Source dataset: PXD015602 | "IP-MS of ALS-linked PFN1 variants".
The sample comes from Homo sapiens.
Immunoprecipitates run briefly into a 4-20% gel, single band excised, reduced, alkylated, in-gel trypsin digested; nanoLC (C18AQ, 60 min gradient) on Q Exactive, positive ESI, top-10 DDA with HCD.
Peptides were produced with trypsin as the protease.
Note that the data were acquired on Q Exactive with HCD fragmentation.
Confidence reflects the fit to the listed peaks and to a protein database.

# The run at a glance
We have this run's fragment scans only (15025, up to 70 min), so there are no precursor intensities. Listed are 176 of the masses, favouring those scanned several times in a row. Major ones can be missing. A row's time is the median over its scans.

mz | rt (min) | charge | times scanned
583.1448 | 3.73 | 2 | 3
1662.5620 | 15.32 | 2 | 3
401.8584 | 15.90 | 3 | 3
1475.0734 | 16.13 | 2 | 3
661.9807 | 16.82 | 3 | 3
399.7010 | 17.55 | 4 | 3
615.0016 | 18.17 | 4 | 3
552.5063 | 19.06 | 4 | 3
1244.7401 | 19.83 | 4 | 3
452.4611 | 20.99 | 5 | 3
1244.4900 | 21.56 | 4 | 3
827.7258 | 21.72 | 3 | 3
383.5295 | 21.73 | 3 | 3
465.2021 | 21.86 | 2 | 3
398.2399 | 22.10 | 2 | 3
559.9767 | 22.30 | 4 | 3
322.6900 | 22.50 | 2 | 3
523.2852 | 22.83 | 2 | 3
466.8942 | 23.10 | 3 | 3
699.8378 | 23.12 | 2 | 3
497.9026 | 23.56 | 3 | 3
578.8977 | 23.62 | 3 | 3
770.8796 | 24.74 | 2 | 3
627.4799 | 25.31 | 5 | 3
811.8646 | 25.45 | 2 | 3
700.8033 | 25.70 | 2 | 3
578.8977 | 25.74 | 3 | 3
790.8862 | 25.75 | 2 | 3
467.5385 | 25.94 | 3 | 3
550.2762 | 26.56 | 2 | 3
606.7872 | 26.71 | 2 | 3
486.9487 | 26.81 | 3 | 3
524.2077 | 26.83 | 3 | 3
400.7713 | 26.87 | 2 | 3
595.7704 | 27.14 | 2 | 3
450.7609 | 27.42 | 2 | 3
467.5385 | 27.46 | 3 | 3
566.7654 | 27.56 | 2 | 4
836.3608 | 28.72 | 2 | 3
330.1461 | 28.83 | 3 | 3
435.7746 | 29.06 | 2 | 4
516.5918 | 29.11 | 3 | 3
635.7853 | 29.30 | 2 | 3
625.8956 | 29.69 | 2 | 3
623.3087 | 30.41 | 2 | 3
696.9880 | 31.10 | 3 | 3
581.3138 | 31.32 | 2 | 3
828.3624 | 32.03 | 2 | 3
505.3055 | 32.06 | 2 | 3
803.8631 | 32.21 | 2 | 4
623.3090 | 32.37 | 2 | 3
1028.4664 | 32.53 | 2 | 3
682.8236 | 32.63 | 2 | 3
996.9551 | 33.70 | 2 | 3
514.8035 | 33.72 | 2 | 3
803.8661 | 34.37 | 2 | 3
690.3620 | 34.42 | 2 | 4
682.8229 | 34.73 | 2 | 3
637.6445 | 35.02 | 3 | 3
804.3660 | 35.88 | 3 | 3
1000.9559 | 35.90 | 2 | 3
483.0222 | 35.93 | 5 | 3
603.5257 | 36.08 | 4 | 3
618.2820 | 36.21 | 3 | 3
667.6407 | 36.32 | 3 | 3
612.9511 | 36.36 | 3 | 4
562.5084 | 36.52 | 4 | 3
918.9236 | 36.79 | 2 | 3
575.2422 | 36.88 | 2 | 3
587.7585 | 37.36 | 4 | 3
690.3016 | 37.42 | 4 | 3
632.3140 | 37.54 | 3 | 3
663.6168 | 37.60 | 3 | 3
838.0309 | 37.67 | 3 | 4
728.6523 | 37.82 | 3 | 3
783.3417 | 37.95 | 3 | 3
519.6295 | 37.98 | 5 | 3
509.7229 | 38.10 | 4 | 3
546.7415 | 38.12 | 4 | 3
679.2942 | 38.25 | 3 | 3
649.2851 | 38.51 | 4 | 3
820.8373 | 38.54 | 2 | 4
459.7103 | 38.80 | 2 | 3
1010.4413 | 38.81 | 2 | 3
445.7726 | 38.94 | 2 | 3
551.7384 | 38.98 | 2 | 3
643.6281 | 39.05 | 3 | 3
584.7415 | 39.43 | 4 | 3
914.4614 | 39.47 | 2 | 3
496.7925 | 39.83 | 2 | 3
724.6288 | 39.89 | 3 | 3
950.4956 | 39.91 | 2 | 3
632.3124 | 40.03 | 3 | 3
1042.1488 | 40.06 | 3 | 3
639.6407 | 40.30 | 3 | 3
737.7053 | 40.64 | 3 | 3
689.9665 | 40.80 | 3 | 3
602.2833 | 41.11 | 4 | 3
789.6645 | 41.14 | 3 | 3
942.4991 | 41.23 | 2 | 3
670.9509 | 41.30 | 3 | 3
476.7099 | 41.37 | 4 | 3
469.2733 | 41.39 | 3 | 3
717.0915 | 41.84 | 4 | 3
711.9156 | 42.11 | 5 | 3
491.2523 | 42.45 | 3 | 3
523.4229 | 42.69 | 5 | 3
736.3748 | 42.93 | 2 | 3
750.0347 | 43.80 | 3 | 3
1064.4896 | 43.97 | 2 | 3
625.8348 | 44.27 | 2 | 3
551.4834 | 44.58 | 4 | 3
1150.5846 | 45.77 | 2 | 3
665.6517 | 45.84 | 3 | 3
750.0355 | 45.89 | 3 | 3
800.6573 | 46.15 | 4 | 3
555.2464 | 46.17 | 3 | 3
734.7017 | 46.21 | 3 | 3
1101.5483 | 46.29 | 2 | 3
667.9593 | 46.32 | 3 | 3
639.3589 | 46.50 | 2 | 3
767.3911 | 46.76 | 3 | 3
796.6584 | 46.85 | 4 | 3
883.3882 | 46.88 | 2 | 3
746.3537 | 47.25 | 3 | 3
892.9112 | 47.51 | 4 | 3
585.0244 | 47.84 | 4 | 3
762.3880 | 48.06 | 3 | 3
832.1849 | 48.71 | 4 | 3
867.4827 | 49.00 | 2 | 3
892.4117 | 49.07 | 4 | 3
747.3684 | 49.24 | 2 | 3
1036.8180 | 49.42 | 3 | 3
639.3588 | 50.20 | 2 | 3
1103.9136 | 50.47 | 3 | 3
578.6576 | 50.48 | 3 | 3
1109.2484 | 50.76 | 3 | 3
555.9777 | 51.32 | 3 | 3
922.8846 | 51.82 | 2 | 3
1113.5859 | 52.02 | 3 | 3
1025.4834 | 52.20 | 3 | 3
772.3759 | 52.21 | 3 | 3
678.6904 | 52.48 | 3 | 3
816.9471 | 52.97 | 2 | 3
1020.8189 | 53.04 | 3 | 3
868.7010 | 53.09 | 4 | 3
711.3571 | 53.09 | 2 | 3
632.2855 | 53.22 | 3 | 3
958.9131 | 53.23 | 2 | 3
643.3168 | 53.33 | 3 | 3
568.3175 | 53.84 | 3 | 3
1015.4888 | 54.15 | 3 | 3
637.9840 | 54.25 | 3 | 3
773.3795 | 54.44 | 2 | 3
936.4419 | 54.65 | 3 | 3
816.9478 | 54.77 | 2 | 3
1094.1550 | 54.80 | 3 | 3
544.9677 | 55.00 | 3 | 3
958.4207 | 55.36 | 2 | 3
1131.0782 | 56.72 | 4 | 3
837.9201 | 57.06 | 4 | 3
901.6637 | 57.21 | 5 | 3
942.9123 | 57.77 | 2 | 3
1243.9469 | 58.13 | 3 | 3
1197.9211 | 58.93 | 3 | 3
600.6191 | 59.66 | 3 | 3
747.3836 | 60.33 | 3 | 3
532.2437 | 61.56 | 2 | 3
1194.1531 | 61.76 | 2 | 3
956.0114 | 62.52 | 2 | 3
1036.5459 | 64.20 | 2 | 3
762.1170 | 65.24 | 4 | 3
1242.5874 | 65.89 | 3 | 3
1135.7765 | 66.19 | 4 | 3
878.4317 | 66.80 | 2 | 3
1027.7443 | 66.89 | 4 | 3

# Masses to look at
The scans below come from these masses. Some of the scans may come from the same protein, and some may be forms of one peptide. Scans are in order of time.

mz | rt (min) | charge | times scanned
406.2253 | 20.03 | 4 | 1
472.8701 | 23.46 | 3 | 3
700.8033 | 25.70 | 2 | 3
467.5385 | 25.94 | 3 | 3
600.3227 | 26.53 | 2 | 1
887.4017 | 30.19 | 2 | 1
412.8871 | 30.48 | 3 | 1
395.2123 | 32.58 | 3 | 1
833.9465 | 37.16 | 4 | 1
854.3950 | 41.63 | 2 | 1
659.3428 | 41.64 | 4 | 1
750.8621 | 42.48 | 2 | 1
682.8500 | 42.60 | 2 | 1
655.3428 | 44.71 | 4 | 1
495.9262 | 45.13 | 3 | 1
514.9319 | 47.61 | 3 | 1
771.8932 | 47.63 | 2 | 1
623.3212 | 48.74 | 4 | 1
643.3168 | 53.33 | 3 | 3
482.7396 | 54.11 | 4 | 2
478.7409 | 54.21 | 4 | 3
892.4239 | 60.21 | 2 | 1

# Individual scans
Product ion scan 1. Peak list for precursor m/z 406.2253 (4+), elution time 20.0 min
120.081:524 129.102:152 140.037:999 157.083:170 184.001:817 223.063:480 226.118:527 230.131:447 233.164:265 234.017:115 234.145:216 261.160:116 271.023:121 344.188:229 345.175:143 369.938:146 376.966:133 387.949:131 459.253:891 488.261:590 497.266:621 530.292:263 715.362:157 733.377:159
Fragment assignments: y2 = 234.145, y4 = 459.253, y4(2+) = 230.131, y5 = 530.292, b2 = 261.160, b9(2+) = 497.266, y1-H2O = 129.102, y3-H2O = 344.188, y3-NH3 = 345.175, b9-H2O(2+) = 488.261, a2 = 233.164, internal PQ = 226.118, imm(F) = 120.081
Putative peptide: FLSHRPGPTVAPQSK
Certainty: high
Next best: nothing close

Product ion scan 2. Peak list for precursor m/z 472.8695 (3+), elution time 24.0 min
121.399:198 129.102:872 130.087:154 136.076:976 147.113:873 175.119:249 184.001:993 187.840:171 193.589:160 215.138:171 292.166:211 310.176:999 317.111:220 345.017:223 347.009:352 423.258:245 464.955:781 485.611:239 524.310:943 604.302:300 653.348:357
Fragment assignments: y1 = 147.113, y2 = 310.176, y3 = 423.258, y4 = 524.310, y5 = 653.348, b5(2+) = 317.111, y1-H2O = 129.102, y1-NH3 = 130.087, y2-H2O = 292.166, internal TL = 215.138, imm(Y) = 136.076
Putative peptide: M[+15.9949]M[+15.9949]HSNMETLYK
Certainty: low
Next best: M[+15.9949]MHSNM[+15.9949]ETLYK [very low]; MM[+15.9949]HSNM[+15.9949]ETLYK [very low]

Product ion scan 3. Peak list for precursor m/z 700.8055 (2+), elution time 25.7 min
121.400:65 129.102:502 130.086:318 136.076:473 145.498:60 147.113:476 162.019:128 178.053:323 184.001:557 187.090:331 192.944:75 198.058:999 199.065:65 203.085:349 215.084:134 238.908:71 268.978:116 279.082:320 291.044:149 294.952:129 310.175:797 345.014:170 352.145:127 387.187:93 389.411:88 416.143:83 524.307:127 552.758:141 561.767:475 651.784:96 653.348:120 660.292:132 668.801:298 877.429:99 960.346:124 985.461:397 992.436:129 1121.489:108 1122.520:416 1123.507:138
Fragment assignments: y1 = 147.113, y2 = 310.175, y4 = 524.307, y5 = 653.348, y8 = 985.461, y9 = 1122.520, y9(2+) = 561.767, b2 = 279.082, b3 = 416.143, y1-H2O = 129.102, y1-NH3 = 130.086, y9-H2O(2+) = 552.758, b2-CH4SO = 215.084, b3-CH4SO = 352.145, parent-CH4SO(2+) = 668.801, imm(Y) = 136.076
Putative peptide: MM[+15.9949]HSNMETLYK
Certainty: low
Next best: M[+15.9949]MHSNMETLYK [low]

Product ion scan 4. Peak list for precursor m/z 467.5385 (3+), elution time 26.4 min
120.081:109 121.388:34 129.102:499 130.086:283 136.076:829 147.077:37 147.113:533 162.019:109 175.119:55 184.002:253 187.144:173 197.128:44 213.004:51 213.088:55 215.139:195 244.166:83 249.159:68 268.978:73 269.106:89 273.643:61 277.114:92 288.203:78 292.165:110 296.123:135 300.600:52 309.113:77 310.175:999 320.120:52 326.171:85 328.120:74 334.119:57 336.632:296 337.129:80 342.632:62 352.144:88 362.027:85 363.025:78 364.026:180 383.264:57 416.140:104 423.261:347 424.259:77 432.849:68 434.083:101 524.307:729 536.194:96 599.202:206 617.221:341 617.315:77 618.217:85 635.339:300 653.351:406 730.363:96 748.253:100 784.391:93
Fragment assignments: y1 = 147.113, y2 = 310.175, y3 = 423.261, y4 = 524.307, y5 = 653.351, y6 = 784.391, b3 = 416.140, b5 = 617.221, b5(2+) = 309.113, b6 = 748.253, y1-H2O = 129.102, y1-NH3 = 130.086, y2-H2O = 292.165, y2-NH3(2+) = 147.077, y5-H2O = 635.339, b3-CH4SO = 352.144, b5-H2O = 599.202, b5-NH3(2+) = 300.600, internal TL-CO = 187.144, internal TL-H2O = 197.128, internal TL = 215.139, internal MH = 269.106, imm(Y) = 136.076
Putative peptide: M[+15.9949]MHSNMETLYK
Certainty: moderate
Next best: MM[+15.9949]HSNMETLYK [very low]

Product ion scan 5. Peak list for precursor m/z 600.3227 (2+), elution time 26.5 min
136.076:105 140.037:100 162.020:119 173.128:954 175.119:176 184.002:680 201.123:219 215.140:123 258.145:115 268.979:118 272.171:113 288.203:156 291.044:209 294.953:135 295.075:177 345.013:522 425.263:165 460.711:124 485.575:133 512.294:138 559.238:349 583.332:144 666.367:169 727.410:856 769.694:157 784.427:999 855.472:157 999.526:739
Fragment assignments: y1 = 175.119, y2 = 272.171, y7 = 727.410, y8 = 784.427, y9 = 855.472, y11 = 999.526, b2 = 201.123, b3 = 258.145, a2 = 173.128, internal TL = 215.140
Putative peptide: SLGSAGPSGTLPR
Certainty: very high
Next best: nothing close

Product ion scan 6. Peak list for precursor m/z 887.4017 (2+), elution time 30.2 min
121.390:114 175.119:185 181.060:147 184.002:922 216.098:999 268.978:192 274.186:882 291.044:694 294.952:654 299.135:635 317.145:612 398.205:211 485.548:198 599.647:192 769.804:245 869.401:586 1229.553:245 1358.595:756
Fragment assignments: y1 = 175.119, y2 = 274.186, y7 = 869.401, y10 = 1229.553, y11 = 1358.595, b2 = 216.098, b3 = 317.145, b3-H2O = 299.135, b4-H2O = 398.205
Putative peptide: SQTVEC[+57.0215]TVTYESDVR
Certainty: very high
Next best: nothing close

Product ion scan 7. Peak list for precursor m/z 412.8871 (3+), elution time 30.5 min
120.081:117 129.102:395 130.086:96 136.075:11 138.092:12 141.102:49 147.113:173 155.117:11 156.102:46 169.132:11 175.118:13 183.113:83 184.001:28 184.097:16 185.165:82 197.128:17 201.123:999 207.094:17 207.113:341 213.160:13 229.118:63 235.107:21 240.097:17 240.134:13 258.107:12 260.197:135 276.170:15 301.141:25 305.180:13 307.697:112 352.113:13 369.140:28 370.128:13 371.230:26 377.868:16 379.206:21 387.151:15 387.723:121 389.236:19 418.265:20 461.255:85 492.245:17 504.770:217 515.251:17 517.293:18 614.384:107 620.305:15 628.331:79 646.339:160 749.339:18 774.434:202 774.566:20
Fragment assignments: y1 = 147.113, y2 = 260.197, y3 = 389.236, y4 = 517.293, y5 = 646.339, y6 = 774.434, y6(2+) = 387.723, y7(2+) = 461.255, y8(2+) = 504.770, b2 = 229.118, y1-H2O = 129.102, y1-NH3 = 130.086, y3-H2O = 371.230, y5-H2O = 628.331, y6-NH3(2+) = 379.206, a2 = 201.123, internal SF-CO = 207.113, internal SF = 235.107, internal EQ-H2O = 240.097, internal EQ = 258.107, internal FK = 276.170, internal EQE-H2O = 369.140, internal EQE = 387.151, internal SFKE = 492.245, imm(F) = 120.081
Putative peptide: DLSFKEQELK
Certainty: very high
Next best: nothing close

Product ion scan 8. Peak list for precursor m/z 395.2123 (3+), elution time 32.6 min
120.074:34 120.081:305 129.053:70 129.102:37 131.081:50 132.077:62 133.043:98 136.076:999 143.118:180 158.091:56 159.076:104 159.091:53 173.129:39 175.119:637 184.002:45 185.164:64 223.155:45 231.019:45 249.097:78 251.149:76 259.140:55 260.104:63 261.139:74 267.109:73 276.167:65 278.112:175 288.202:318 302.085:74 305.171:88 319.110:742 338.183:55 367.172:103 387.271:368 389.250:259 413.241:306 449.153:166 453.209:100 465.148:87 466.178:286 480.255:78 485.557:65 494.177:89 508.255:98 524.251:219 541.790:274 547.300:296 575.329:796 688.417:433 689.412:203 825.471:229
Fragment assignments: y1 = 175.119, y2 = 276.167, y3 = 389.250, y4 = 575.329, y5 = 688.417, y6 = 825.471, y6(2+) = 413.241, y9(2+) = 541.790, b2 = 159.076, y1-NH3 = 158.091, y2-NH3 = 259.140, a2 = 131.081, imm(W) = 159.091
Putative peptide: TGAEHLWLTR
Certainty: very high
Next best: nothing close

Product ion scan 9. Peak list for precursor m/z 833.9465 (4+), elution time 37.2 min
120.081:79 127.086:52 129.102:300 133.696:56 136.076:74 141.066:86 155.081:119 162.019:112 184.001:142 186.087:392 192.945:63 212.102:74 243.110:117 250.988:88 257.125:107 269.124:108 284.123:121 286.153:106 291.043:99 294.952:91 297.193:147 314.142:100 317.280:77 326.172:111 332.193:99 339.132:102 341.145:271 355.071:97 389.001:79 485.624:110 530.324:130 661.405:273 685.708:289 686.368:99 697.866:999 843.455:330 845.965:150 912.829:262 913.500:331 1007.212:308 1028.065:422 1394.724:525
Fragment assignments: y4 = 530.324, y7 = 843.455, y13 = 1394.724, y13(2+) = 697.866, y16(2+) = 845.965, y20(2+) = 1028.065, y20(3+) = 685.708, y26(3+) = 912.829, y29(3+) = 1007.212, b3 = 186.087, b4 = 257.125, b5 = 314.142, internal GP-CO = 127.086, internal GP = 155.081, internal GPG = 212.102, internal PGE = 284.123, internal PAK = 297.193, internal EPV = 326.172, internal GPGE = 341.145
Putative peptide: GGAAGPGEPVEVKEPPGLPAKPPASAQPTDELLR
Certainty: high
Next best: nothing close

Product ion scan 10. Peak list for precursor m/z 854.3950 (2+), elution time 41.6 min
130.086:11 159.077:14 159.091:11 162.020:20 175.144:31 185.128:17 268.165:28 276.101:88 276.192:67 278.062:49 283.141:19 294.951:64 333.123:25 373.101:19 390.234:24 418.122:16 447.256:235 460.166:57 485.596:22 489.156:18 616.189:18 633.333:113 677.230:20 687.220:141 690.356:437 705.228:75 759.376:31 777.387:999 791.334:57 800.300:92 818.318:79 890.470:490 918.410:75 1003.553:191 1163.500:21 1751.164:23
Fragment assignments: y6 = 818.318, b2 = 185.128, b8 = 777.387, b9 = 890.470, y6-H2O = 800.300, b8-H2O = 759.376
Putative peptide: LAHGGQVNLDM[+15.9949]EDHR
Certainty: low
Next best: nothing close

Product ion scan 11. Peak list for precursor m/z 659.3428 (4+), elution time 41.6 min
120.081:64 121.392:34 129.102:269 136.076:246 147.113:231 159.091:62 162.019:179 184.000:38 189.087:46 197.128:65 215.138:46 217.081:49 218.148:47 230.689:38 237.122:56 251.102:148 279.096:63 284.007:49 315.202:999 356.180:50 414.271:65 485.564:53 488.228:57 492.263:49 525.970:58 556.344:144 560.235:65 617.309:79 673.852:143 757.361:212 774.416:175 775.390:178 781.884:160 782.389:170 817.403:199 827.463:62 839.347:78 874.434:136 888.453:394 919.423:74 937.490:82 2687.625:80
Fragment assignments: y1 = 147.113, y2 = 218.148, y3 = 315.202, y4 = 414.271, y6 = 556.344, y8 = 774.416, y12(2+) = 617.309, y13(2+) = 673.852, y15(2+) = 781.884, y16(2+) = 817.403, b5 = 488.228, b9 = 888.453, y1-H2O = 129.102, b3-H2O(2+) = 120.081, b8-H2O = 757.361, b10-H2O(2+) = 492.263, internal TS = 189.087, internal VP = 197.128, internal LT = 215.138, internal SE = 217.081, y15(2+) iso1 = 782.389
Putative peptide: KAGC[+57.0215]AVTSLLASELTKDDAM[+15.9949]AAVPAK
Certainty: very high
Next best: nothing close

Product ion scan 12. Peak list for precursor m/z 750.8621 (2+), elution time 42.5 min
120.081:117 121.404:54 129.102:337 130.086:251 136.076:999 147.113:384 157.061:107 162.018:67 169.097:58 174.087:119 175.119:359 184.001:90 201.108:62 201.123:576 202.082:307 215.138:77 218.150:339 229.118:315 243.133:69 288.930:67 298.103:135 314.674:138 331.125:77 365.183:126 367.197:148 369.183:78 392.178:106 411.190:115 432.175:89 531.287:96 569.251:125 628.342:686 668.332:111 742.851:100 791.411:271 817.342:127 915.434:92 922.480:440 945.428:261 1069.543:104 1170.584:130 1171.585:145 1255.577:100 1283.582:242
Fragment assignments: y1 = 147.113, y2 = 218.150, y8 = 922.480, y9 = 1069.543, y10 = 1170.584, b2 = 202.082, b3 = 331.125, b4 = 432.175, b11 = 1283.582, y1-H2O = 129.102, y1-NH3 = 130.086, y2-NH3 = 201.123, a2 = 174.087, a11 = 1255.577, imm(F) = 120.081, y10 iso1 = 1171.585
Putative peptide: NSETFPTILEEAK with a sodium ion in place of a proton (+21.982 Da); the site is not settled
Certainty: high
Next best: nothing close

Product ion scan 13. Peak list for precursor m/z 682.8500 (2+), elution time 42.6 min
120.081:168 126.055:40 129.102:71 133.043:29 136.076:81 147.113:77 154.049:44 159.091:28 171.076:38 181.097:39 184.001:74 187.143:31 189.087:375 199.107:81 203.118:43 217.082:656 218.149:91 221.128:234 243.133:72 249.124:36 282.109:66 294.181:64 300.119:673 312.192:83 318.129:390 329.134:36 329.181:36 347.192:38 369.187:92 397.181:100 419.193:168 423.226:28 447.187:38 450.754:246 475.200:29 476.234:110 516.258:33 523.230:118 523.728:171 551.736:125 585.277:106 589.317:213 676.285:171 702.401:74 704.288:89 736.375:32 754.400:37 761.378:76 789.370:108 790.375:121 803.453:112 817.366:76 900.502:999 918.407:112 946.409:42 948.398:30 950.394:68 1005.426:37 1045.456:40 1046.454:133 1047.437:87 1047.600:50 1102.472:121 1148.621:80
Fragment assignments: y1 = 147.113, y2 = 218.149, y3 = 347.192, y4 = 476.234, y5 = 589.317, y6 = 702.401, y7 = 803.453, y8 = 900.502, y8(2+) = 450.754, y10 = 1148.621, b2 = 217.082, b3 = 318.129, y1-H2O = 129.102, y3-H2O = 329.181, b3-H2O = 300.119, b4-H2O = 447.187, a2 = 189.087, internal PT-H2O = 181.097, internal PT = 199.107, internal TF-CO = 221.128, internal LE = 243.133, internal TF = 249.124, internal PTI-H2O = 294.181, internal PTI = 312.192, imm(F) = 120.081
Putative peptide: SETFPTILEEAK
Certainty: very high
Next best: nothing close

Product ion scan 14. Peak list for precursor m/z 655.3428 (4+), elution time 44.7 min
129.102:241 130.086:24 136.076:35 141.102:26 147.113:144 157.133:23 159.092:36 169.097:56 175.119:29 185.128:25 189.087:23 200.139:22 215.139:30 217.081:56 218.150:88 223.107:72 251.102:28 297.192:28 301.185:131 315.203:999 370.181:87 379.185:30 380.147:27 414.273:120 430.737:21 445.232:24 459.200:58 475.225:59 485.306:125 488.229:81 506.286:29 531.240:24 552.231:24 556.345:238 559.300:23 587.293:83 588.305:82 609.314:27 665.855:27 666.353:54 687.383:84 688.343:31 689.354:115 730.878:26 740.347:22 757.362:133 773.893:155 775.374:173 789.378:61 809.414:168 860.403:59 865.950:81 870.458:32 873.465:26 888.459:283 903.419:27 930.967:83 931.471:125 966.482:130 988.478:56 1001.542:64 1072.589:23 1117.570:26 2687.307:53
Compared with scan 11, this peptide measures about 16.00 Da lighter. The peaks in common include scan 11's b5, b9, y1, y2, y3, y4 and y6. Moved by the same mass, divided by the ion's charge: that scan's y12(2+) to 609.314, y13(2+) to 665.855, y15(2+) to 773.893, y16(2+) to 809.414.
Fragment assignments: y1 = 147.113, y2 = 218.150, y3 = 315.203, y4 = 414.273, y5 = 485.306, y6 = 556.345, y7 = 687.383, y10 = 988.478, y12(2+) = 609.314, y13(2+) = 665.855, y15(2+) = 773.893, y16(2+) = 809.414, y17(2+) = 865.950, b2 = 200.139, b5 = 488.229, b6 = 587.293, b7 = 688.343, b8 = 775.374, b9 = 888.459, b10 = 1001.542, b11 = 1072.589, b18(2+) = 930.967, b19(2+) = 966.482, y1-H2O = 129.102, y1-NH3 = 130.086, y3-H2O = 297.192, b8-H2O = 757.362, b8-H2O(2+) = 379.185, b9-H2O = 870.458, a6 = 559.300, internal PA-CO = 141.102, internal LA-CO = 157.133, internal PA = 169.097, internal LA = 185.128, internal TS = 189.087, internal LT = 215.139, internal SE = 217.081, b18(2+) iso1 = 931.471
Putative peptide: KAGC[+57.0215]AVTSLLASELTKDDAMAAVPAK
Certainty: very high
Next best: nothing close

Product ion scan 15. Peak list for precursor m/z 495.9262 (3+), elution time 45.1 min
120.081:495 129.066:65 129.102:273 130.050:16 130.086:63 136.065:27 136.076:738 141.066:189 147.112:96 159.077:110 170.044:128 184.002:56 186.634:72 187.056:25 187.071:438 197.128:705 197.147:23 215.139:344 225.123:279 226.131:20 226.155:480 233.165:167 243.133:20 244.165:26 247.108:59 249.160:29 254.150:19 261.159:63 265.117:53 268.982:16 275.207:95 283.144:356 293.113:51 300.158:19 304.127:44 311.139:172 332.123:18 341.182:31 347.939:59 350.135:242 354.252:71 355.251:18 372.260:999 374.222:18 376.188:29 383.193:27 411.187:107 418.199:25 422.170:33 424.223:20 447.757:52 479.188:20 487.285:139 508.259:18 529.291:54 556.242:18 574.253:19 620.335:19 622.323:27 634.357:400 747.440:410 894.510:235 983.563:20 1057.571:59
Fragment assignments: y1 = 147.112, y2 = 275.207, y3 = 372.260, y3(2+) = 186.634, y4 = 487.285, y5 = 634.357, y6 = 747.440, y6(2+) = 374.222, y7 = 894.510, y7(2+) = 447.757, y8 = 1057.571, y8(2+) = 529.291, y10(2+) = 622.323, b2 = 243.133, b3 = 300.158, y1-H2O = 129.102, y1-NH3 = 130.086, y3-H2O = 354.252, b2-H2O = 225.123, b4-H2O = 411.187, b5-H2O = 574.253, a2 = 215.139, internal GE-CO = 159.077, internal GE = 187.071, internal PK = 226.155, internal FL-CO = 233.165, internal FL = 261.159, internal EY-CO = 265.117, internal YF-CO = 283.144, internal EY = 293.113, internal YF = 311.139, internal GEY-H2O = 332.123, internal DPK = 341.182, internal GEY = 350.135, internal LFD = 376.188, internal YFL = 424.223, imm(F) = 120.081, imm(Y) = 136.076
Putative peptide: ELGEYFLFDPKK
Certainty: very high
Next best: nothing close

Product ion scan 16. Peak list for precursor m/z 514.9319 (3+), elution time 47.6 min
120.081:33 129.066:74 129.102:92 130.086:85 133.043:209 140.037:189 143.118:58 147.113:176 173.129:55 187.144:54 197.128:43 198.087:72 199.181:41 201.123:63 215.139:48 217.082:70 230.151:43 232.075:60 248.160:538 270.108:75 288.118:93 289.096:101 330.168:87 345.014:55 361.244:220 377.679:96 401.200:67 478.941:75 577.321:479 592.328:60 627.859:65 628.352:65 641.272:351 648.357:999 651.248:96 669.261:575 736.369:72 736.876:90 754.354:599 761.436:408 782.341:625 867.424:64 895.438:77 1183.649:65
Fragment assignments: -
Putative peptide: unassigned

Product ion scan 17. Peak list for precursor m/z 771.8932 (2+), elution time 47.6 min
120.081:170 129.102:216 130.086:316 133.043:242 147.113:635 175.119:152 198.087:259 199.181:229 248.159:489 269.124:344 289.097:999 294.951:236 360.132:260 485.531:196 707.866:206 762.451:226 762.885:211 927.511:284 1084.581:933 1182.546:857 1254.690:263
Fragment assignments: y1 = 147.113, y2 = 248.159, y10 = 1084.581, y12 = 1254.690, y13(2+) = 707.866, b3 = 289.097, b4 = 360.132, b12 = 1182.546, y1-H2O = 129.102, y1-NH3 = 130.086, parent-H2O(2+) = 762.885, imm(C(cam)) = 133.043
Putative peptide: AGC[+57.0215]AVTSLLASELTK with a sodium ion in place of a proton (+21.982 Da); the site is not settled
Certainty: high
Next best: nothing close

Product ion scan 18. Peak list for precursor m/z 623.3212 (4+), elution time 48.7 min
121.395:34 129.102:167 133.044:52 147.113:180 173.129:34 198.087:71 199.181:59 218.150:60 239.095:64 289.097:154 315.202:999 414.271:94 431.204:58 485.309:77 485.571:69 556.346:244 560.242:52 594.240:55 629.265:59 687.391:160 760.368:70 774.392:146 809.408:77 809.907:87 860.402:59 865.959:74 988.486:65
Compared with scan 14, this peptide measures about 128.09 Da lighter. Shared peaks include that scan's y2, y3, y4, y5, y6, y7, y10 and y17(2+). Shifted by that mass: that scan's b9 to 760.368 (b8 here).
Fragment assignments: y1 = 147.113, y2 = 218.150, y3 = 315.202, y4 = 414.271, y5 = 485.309, y6 = 556.346, y7 = 687.391, y10 = 988.486, y17(2+) = 865.959, b3 = 289.097, b8 = 760.368, b16(2+) = 809.408, y1-H2O = 129.102, b7-H2O = 629.265, imm(C(cam)) = 133.044, b16(2+) iso1 = 809.907
Putative peptide: AGC[+57.0215]AVTSLLASELTKDDAMAAVPAK
Certainty: very high
Next best: nothing close

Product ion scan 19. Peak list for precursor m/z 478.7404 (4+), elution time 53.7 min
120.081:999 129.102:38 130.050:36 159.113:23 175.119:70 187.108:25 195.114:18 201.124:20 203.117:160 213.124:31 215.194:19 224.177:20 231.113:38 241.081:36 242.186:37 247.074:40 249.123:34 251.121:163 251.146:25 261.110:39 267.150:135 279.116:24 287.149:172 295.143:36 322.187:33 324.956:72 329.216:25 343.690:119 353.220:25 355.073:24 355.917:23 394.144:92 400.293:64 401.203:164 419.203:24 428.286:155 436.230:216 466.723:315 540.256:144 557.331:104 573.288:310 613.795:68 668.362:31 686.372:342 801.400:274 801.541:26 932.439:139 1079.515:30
Fragment assignments: y1 = 175.119, y2 = 322.187, y3 = 436.230, y4 = 573.288, y4(2+) = 287.149, y6 = 801.400, y6(2+) = 401.203, y7 = 932.439, y7(2+) = 466.723, y8 = 1079.515, y8(2+) = 540.256, b2 = 242.186, b3 = 329.216, b4 = 428.286, b5 = 557.331, b6 = 686.372, b6(2+) = 343.690, b10(2+) = 613.795, y3-NH3 = 419.203, b2-H2O = 224.177, b6-H2O = 668.362, a4 = 400.293, internal SV-CO = 159.113, internal SV = 187.108, internal LS = 201.124, internal MD = 247.074, internal FM-CO = 251.121, internal FF-CO = 267.150, internal FM = 279.116, internal FF = 295.143, internal FMD = 394.144, imm(F) = 120.081
Putative peptide: KLSVEEFFMDLHNFR
Certainty: very high
Next best: nothing close

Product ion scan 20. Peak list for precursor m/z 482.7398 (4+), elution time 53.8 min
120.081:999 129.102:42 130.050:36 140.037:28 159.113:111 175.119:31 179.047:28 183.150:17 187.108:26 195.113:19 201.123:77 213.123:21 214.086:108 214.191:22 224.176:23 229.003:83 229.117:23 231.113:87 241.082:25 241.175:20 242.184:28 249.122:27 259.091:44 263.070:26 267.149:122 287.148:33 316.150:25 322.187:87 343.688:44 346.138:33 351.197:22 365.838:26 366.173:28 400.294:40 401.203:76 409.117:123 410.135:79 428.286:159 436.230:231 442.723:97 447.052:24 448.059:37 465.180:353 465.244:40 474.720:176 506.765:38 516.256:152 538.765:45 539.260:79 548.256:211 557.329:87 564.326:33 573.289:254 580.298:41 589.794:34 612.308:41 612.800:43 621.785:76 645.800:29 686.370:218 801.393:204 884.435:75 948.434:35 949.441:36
Against scan 19, this peptide measures about 16.00 Da heavier. Recurring here: that scan's b6(2+), y1, y2, y3, y4, y4(2+), y6 and y6(2+). Moved by the same mass, divided by the ion's charge: that scan's b10(2+) to 621.785, y7 to 948.434, y7(2+) to 474.720, y8(2+) to 548.256.
Fragment assignments: y1 = 175.119, y2 = 322.187, y3 = 436.230, y4 = 573.289, y4(2+) = 287.148, y6 = 801.393, y6(2+) = 401.203, y7 = 948.434, y7(2+) = 474.720, y8(2+) = 548.256, y8(3+) = 365.838, b2 = 242.184, b4 = 428.286, b5 = 557.329, b6 = 686.370, b6(2+) = 343.688, b10(2+) = 621.785, y7-CH4SO = 884.435, y7-CH4SO(2+) = 442.723, y8-CH4SO(2+) = 516.256, b2-H2O = 224.176, a2 = 214.191, a4 = 400.294, internal SV-CO = 159.113, internal SV = 187.108, internal LS = 201.123, internal VE = 229.117, internal EE-H2O = 241.082, internal EE = 259.091, internal M[+15.9949]D = 263.070, internal SVE = 316.150, internal FM[+15.9949]D = 410.135, imm(F) = 120.081, y8(3+) iso1 = 366.173, y7 iso1 = 949.441
Putative peptide: KLSVEEFFM[+15.9949]DLHNFR
Certainty: very high
Next best: nothing close

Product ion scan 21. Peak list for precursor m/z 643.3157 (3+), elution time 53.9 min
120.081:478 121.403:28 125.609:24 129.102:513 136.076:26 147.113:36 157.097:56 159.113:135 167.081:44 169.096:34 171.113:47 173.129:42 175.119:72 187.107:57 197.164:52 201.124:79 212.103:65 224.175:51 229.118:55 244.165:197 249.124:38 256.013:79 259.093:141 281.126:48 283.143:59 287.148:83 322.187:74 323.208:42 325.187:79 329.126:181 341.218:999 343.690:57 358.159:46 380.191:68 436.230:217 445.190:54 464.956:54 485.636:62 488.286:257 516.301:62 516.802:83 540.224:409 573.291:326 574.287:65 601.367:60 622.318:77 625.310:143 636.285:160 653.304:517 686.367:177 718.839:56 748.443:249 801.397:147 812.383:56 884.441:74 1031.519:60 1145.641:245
The same neutral mass as scan 20, at another charge and at about the same time. Shared peaks include scan 20's b6, b6(2+), y1, y2, y3, y4, y4(2+) and y6.
Fragment assignments: y1 = 175.119, y2 = 322.187, y3 = 436.230, y4 = 573.291, y4(2+) = 287.148, y6 = 801.397, b6 = 686.367, b6(2+) = 343.690, y7-CH4SO = 884.441, b2-H2O = 224.175, internal VEE = 358.159, internal SVEE = 445.190, imm(F) = 120.081
Putative peptide: KLSVEEFFM[+15.9949]DLHNFR
Certainty: high
Next best: nothing close

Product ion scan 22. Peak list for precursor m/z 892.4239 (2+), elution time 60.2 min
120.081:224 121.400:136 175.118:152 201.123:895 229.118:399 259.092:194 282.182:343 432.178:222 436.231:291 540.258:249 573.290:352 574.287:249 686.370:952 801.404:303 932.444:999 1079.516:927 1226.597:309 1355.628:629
Compared with scan 19, this peptide measures about 128.10 Da lighter. Shared peaks include that scan's y1, y3, y4, y6, y7, y8 and y8(2+). Shifted by that mass: scan 19's b3 to 201.123 (b2 here).
Fragment assignments: y1 = 175.118, y3 = 436.231, y4 = 573.290, y5 = 686.370, y6 = 801.404, y7 = 932.444, y8 = 1079.516, y8(2+) = 540.258, y9 = 1226.597, y10 = 1355.628, b2 = 201.123, b3-H2O = 282.182, internal VE = 229.118, internal EE = 259.092, imm(F) = 120.081
Putative peptide: LSVEEFFMDLHNFR
Certainty: very high
Next best: nothing close

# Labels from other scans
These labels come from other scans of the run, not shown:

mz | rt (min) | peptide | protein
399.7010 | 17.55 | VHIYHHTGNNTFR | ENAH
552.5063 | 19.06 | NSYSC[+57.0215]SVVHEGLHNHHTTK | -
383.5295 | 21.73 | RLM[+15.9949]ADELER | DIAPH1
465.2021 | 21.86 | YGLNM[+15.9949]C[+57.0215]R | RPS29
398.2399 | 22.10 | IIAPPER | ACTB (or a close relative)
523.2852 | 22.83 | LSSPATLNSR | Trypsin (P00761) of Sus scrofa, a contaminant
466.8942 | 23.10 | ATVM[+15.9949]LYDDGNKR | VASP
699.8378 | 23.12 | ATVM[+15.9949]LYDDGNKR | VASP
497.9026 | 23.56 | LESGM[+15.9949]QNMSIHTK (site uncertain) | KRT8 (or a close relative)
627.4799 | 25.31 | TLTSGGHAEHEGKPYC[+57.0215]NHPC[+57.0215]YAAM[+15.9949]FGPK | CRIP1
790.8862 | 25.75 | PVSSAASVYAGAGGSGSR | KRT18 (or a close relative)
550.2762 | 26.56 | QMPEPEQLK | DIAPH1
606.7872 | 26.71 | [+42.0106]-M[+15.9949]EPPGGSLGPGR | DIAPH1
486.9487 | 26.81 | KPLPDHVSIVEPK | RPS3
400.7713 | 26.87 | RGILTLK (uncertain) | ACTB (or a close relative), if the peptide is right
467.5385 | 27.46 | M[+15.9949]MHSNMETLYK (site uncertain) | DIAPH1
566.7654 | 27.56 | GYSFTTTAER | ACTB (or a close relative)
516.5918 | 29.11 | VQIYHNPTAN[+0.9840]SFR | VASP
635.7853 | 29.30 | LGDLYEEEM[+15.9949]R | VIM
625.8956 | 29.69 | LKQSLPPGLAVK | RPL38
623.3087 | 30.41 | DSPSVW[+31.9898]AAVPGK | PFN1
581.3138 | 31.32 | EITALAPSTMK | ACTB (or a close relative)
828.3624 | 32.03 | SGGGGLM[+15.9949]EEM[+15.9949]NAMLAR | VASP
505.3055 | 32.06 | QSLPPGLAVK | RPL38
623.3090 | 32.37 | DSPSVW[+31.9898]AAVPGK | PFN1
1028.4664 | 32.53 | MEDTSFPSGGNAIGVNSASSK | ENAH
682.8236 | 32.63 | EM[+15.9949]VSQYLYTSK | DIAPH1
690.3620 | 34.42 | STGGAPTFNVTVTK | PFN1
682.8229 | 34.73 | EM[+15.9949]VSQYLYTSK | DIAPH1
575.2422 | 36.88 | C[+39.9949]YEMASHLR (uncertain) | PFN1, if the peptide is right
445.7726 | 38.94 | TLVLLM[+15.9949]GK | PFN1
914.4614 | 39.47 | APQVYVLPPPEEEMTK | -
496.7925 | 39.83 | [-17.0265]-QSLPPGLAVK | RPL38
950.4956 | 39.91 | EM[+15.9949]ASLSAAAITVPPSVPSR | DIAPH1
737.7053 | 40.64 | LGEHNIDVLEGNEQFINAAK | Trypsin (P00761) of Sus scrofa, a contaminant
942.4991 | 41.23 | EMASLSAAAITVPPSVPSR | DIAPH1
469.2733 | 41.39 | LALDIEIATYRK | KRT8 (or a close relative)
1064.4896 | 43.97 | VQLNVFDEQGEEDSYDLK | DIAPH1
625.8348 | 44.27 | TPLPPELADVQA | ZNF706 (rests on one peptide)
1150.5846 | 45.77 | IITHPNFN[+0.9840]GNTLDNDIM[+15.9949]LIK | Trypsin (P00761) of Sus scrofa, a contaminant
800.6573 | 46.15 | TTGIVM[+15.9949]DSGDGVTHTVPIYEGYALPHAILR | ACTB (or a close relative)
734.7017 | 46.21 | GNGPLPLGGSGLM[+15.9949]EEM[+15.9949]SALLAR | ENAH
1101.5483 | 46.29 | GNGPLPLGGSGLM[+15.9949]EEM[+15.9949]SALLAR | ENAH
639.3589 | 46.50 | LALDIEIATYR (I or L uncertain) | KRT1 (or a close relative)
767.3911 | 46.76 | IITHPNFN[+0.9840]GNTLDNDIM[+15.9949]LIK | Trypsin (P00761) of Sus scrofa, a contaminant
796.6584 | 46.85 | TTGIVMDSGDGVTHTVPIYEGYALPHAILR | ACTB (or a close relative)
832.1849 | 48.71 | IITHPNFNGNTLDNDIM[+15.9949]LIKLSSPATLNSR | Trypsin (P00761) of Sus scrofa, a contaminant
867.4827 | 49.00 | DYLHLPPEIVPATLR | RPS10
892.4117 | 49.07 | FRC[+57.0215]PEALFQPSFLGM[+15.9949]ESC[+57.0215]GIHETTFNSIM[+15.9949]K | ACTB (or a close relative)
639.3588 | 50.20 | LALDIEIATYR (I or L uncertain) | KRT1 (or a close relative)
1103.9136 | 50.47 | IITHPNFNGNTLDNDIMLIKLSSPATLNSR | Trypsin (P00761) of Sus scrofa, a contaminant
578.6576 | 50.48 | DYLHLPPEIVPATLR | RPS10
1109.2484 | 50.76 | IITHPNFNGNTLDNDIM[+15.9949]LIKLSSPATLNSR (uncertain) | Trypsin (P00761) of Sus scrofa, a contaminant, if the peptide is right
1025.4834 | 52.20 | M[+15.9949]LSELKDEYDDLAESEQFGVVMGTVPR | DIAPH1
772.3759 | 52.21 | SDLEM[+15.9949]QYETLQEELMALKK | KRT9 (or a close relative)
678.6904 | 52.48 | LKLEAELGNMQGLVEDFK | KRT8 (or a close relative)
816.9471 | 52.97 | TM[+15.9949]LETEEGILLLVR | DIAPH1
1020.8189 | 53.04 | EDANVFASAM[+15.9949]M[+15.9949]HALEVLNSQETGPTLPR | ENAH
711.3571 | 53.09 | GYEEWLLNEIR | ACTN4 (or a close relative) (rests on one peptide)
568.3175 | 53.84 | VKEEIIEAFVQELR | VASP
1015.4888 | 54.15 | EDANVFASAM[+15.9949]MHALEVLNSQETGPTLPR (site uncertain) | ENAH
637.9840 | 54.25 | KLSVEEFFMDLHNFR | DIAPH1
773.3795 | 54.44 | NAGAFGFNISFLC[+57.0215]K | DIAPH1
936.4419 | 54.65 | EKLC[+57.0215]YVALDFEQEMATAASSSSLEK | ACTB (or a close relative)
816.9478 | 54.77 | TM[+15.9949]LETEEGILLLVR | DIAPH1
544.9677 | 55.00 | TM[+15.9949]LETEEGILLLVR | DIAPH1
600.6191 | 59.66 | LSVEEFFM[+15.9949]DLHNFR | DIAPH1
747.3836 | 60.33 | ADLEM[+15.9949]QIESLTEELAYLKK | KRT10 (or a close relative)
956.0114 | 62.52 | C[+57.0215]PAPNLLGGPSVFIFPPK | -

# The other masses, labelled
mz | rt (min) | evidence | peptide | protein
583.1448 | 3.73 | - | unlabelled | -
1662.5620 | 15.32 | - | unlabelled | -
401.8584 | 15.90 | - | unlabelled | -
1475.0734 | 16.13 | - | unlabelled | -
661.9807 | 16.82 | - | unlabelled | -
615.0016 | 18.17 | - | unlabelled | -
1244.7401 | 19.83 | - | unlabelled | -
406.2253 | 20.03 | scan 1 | FLSHRPGPTVAPQSK | C6orf132
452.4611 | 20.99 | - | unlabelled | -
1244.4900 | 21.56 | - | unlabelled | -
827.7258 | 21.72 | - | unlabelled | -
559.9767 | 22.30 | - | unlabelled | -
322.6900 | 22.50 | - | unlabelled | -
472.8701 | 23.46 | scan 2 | M[+15.9949]M[+15.9949]HSNMETLYK (site uncertain) | DIAPH1
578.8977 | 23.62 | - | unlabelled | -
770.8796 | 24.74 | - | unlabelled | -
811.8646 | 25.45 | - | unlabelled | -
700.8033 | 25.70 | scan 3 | MM[+15.9949]HSNMETLYK (site uncertain) | DIAPH1
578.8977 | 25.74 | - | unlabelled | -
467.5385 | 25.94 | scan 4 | M[+15.9949]MHSNMETLYK (site uncertain) | DIAPH1
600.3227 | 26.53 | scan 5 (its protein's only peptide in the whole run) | SLGSAGPSGTLPR | PPP1R13L (rests on one peptide)
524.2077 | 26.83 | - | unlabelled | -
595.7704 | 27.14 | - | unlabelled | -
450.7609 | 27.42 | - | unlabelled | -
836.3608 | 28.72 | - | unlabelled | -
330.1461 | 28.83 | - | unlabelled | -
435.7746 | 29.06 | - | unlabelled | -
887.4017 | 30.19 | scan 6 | SQTVEC[+57.0215]TVTYESDVR | MAP3K20
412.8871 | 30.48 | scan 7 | DLSFKEQELK | MAP3K20
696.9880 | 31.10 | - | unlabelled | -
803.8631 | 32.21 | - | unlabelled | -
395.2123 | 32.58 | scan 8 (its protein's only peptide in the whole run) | TGAEHLWLTR | MRM2 (rests on one peptide)
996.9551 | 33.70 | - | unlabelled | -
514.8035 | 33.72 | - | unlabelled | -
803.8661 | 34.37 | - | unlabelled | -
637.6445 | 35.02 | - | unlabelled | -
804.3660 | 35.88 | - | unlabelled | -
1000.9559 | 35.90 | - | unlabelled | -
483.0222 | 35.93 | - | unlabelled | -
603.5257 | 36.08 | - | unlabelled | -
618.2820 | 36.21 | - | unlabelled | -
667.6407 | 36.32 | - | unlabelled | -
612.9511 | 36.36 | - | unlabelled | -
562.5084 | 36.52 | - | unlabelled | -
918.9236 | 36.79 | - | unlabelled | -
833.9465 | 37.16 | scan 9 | GGAAGPGEPVEVKEPPGLPAKPPASAQPTDELLR | C6orf132
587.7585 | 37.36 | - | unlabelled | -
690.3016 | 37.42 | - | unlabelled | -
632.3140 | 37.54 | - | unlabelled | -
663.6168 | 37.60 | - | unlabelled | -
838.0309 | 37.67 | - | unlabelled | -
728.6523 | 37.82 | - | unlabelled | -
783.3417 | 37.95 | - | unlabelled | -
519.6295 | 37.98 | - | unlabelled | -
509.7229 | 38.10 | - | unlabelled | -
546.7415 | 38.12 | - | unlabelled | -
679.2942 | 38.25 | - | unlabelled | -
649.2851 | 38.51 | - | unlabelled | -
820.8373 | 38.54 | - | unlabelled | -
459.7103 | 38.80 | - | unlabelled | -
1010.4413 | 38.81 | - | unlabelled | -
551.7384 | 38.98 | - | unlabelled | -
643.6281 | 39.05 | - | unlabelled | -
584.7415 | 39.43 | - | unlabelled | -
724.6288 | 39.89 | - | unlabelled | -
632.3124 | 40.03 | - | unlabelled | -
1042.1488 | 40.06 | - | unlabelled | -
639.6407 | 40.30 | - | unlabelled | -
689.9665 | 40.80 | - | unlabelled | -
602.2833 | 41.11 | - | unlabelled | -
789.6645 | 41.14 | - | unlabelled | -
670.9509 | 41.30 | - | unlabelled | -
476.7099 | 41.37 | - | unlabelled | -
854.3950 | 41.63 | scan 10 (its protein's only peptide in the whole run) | LAHGGQVNLDM[+15.9949]EDHR (only a guess) | NSFL1C, if the peptide is right (rests on one peptide)
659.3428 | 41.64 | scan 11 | KAGC[+57.0215]AVTSLLASELTKDDAM[+15.9949]AAVPAK | DIAPH1
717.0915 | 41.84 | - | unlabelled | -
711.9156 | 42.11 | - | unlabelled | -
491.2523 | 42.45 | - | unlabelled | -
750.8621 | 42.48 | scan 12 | NSETFPTILEEAK plus a sodium ion in place of a proton (+21.982 Da), site not determined | DIAPH1
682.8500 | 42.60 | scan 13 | SETFPTILEEAK | DIAPH1
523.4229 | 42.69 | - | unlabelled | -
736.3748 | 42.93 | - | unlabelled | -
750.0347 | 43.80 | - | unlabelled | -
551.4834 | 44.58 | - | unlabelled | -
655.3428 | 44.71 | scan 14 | KAGC[+57.0215]AVTSLLASELTKDDAMAAVPAK | DIAPH1
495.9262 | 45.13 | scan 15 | ELGEYFLFDPKK | DIAPH1
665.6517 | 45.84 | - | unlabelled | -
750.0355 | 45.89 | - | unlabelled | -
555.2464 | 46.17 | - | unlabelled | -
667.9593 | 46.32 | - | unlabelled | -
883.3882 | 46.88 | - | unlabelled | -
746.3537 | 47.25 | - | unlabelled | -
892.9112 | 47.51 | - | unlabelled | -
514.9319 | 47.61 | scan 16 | unlabelled | -
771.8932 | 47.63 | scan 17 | AGC[+57.0215]AVTSLLASELTK and a sodium ion in place of a proton (+21.982 Da), position not fixed by the fragments | DIAPH1
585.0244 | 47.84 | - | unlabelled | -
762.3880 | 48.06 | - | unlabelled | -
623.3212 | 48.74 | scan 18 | AGC[+57.0215]AVTSLLASELTKDDAMAAVPAK | DIAPH1
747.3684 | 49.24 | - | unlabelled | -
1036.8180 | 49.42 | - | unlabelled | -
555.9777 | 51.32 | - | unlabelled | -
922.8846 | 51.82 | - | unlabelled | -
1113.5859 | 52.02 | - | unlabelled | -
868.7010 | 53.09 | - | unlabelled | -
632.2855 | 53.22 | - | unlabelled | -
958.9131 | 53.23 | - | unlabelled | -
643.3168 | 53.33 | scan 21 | KLSVEEFFM[+15.9949]DLHNFR | DIAPH1
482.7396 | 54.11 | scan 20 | KLSVEEFFM[+15.9949]DLHNFR | DIAPH1
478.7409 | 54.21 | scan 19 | KLSVEEFFMDLHNFR | DIAPH1
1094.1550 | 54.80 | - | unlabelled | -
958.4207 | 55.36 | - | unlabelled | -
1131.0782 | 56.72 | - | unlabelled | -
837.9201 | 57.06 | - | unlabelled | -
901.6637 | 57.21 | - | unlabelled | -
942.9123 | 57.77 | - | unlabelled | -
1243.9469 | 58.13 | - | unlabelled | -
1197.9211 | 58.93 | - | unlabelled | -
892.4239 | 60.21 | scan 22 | LSVEEFFMDLHNFR | DIAPH1
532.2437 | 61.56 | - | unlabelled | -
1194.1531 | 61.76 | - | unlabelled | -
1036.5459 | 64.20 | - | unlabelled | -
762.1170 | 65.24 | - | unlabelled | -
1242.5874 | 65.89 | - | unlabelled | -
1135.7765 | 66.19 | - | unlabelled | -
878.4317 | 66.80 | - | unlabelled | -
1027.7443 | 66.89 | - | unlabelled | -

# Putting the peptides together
- Scans 1 and 9: 2 peptides of Uncharacterized protein C6orf132 (C6orf132, Q5T0Z8). These scans cover residues 487-501 and 792-825 of its 1188 residues.
- Scans 2, 3, 4, 11, 12, 13, 14, 15, 17, 18, 19, 20, 21 and 22: 9 peptides of Protein diaphanous homolog 1 (DIAPH1, O60610). These scans cover residues 1106-1142, 1224-1249 and 1253-1265 of its 1272 residues.
- Scans 6 and 7: 2 peptides of Mitogen-activated protein kinase kinase kinase 20 (MAP3K20, Q9NYL2). These scans cover residues 300-309 and 507-521 of its 800 residues.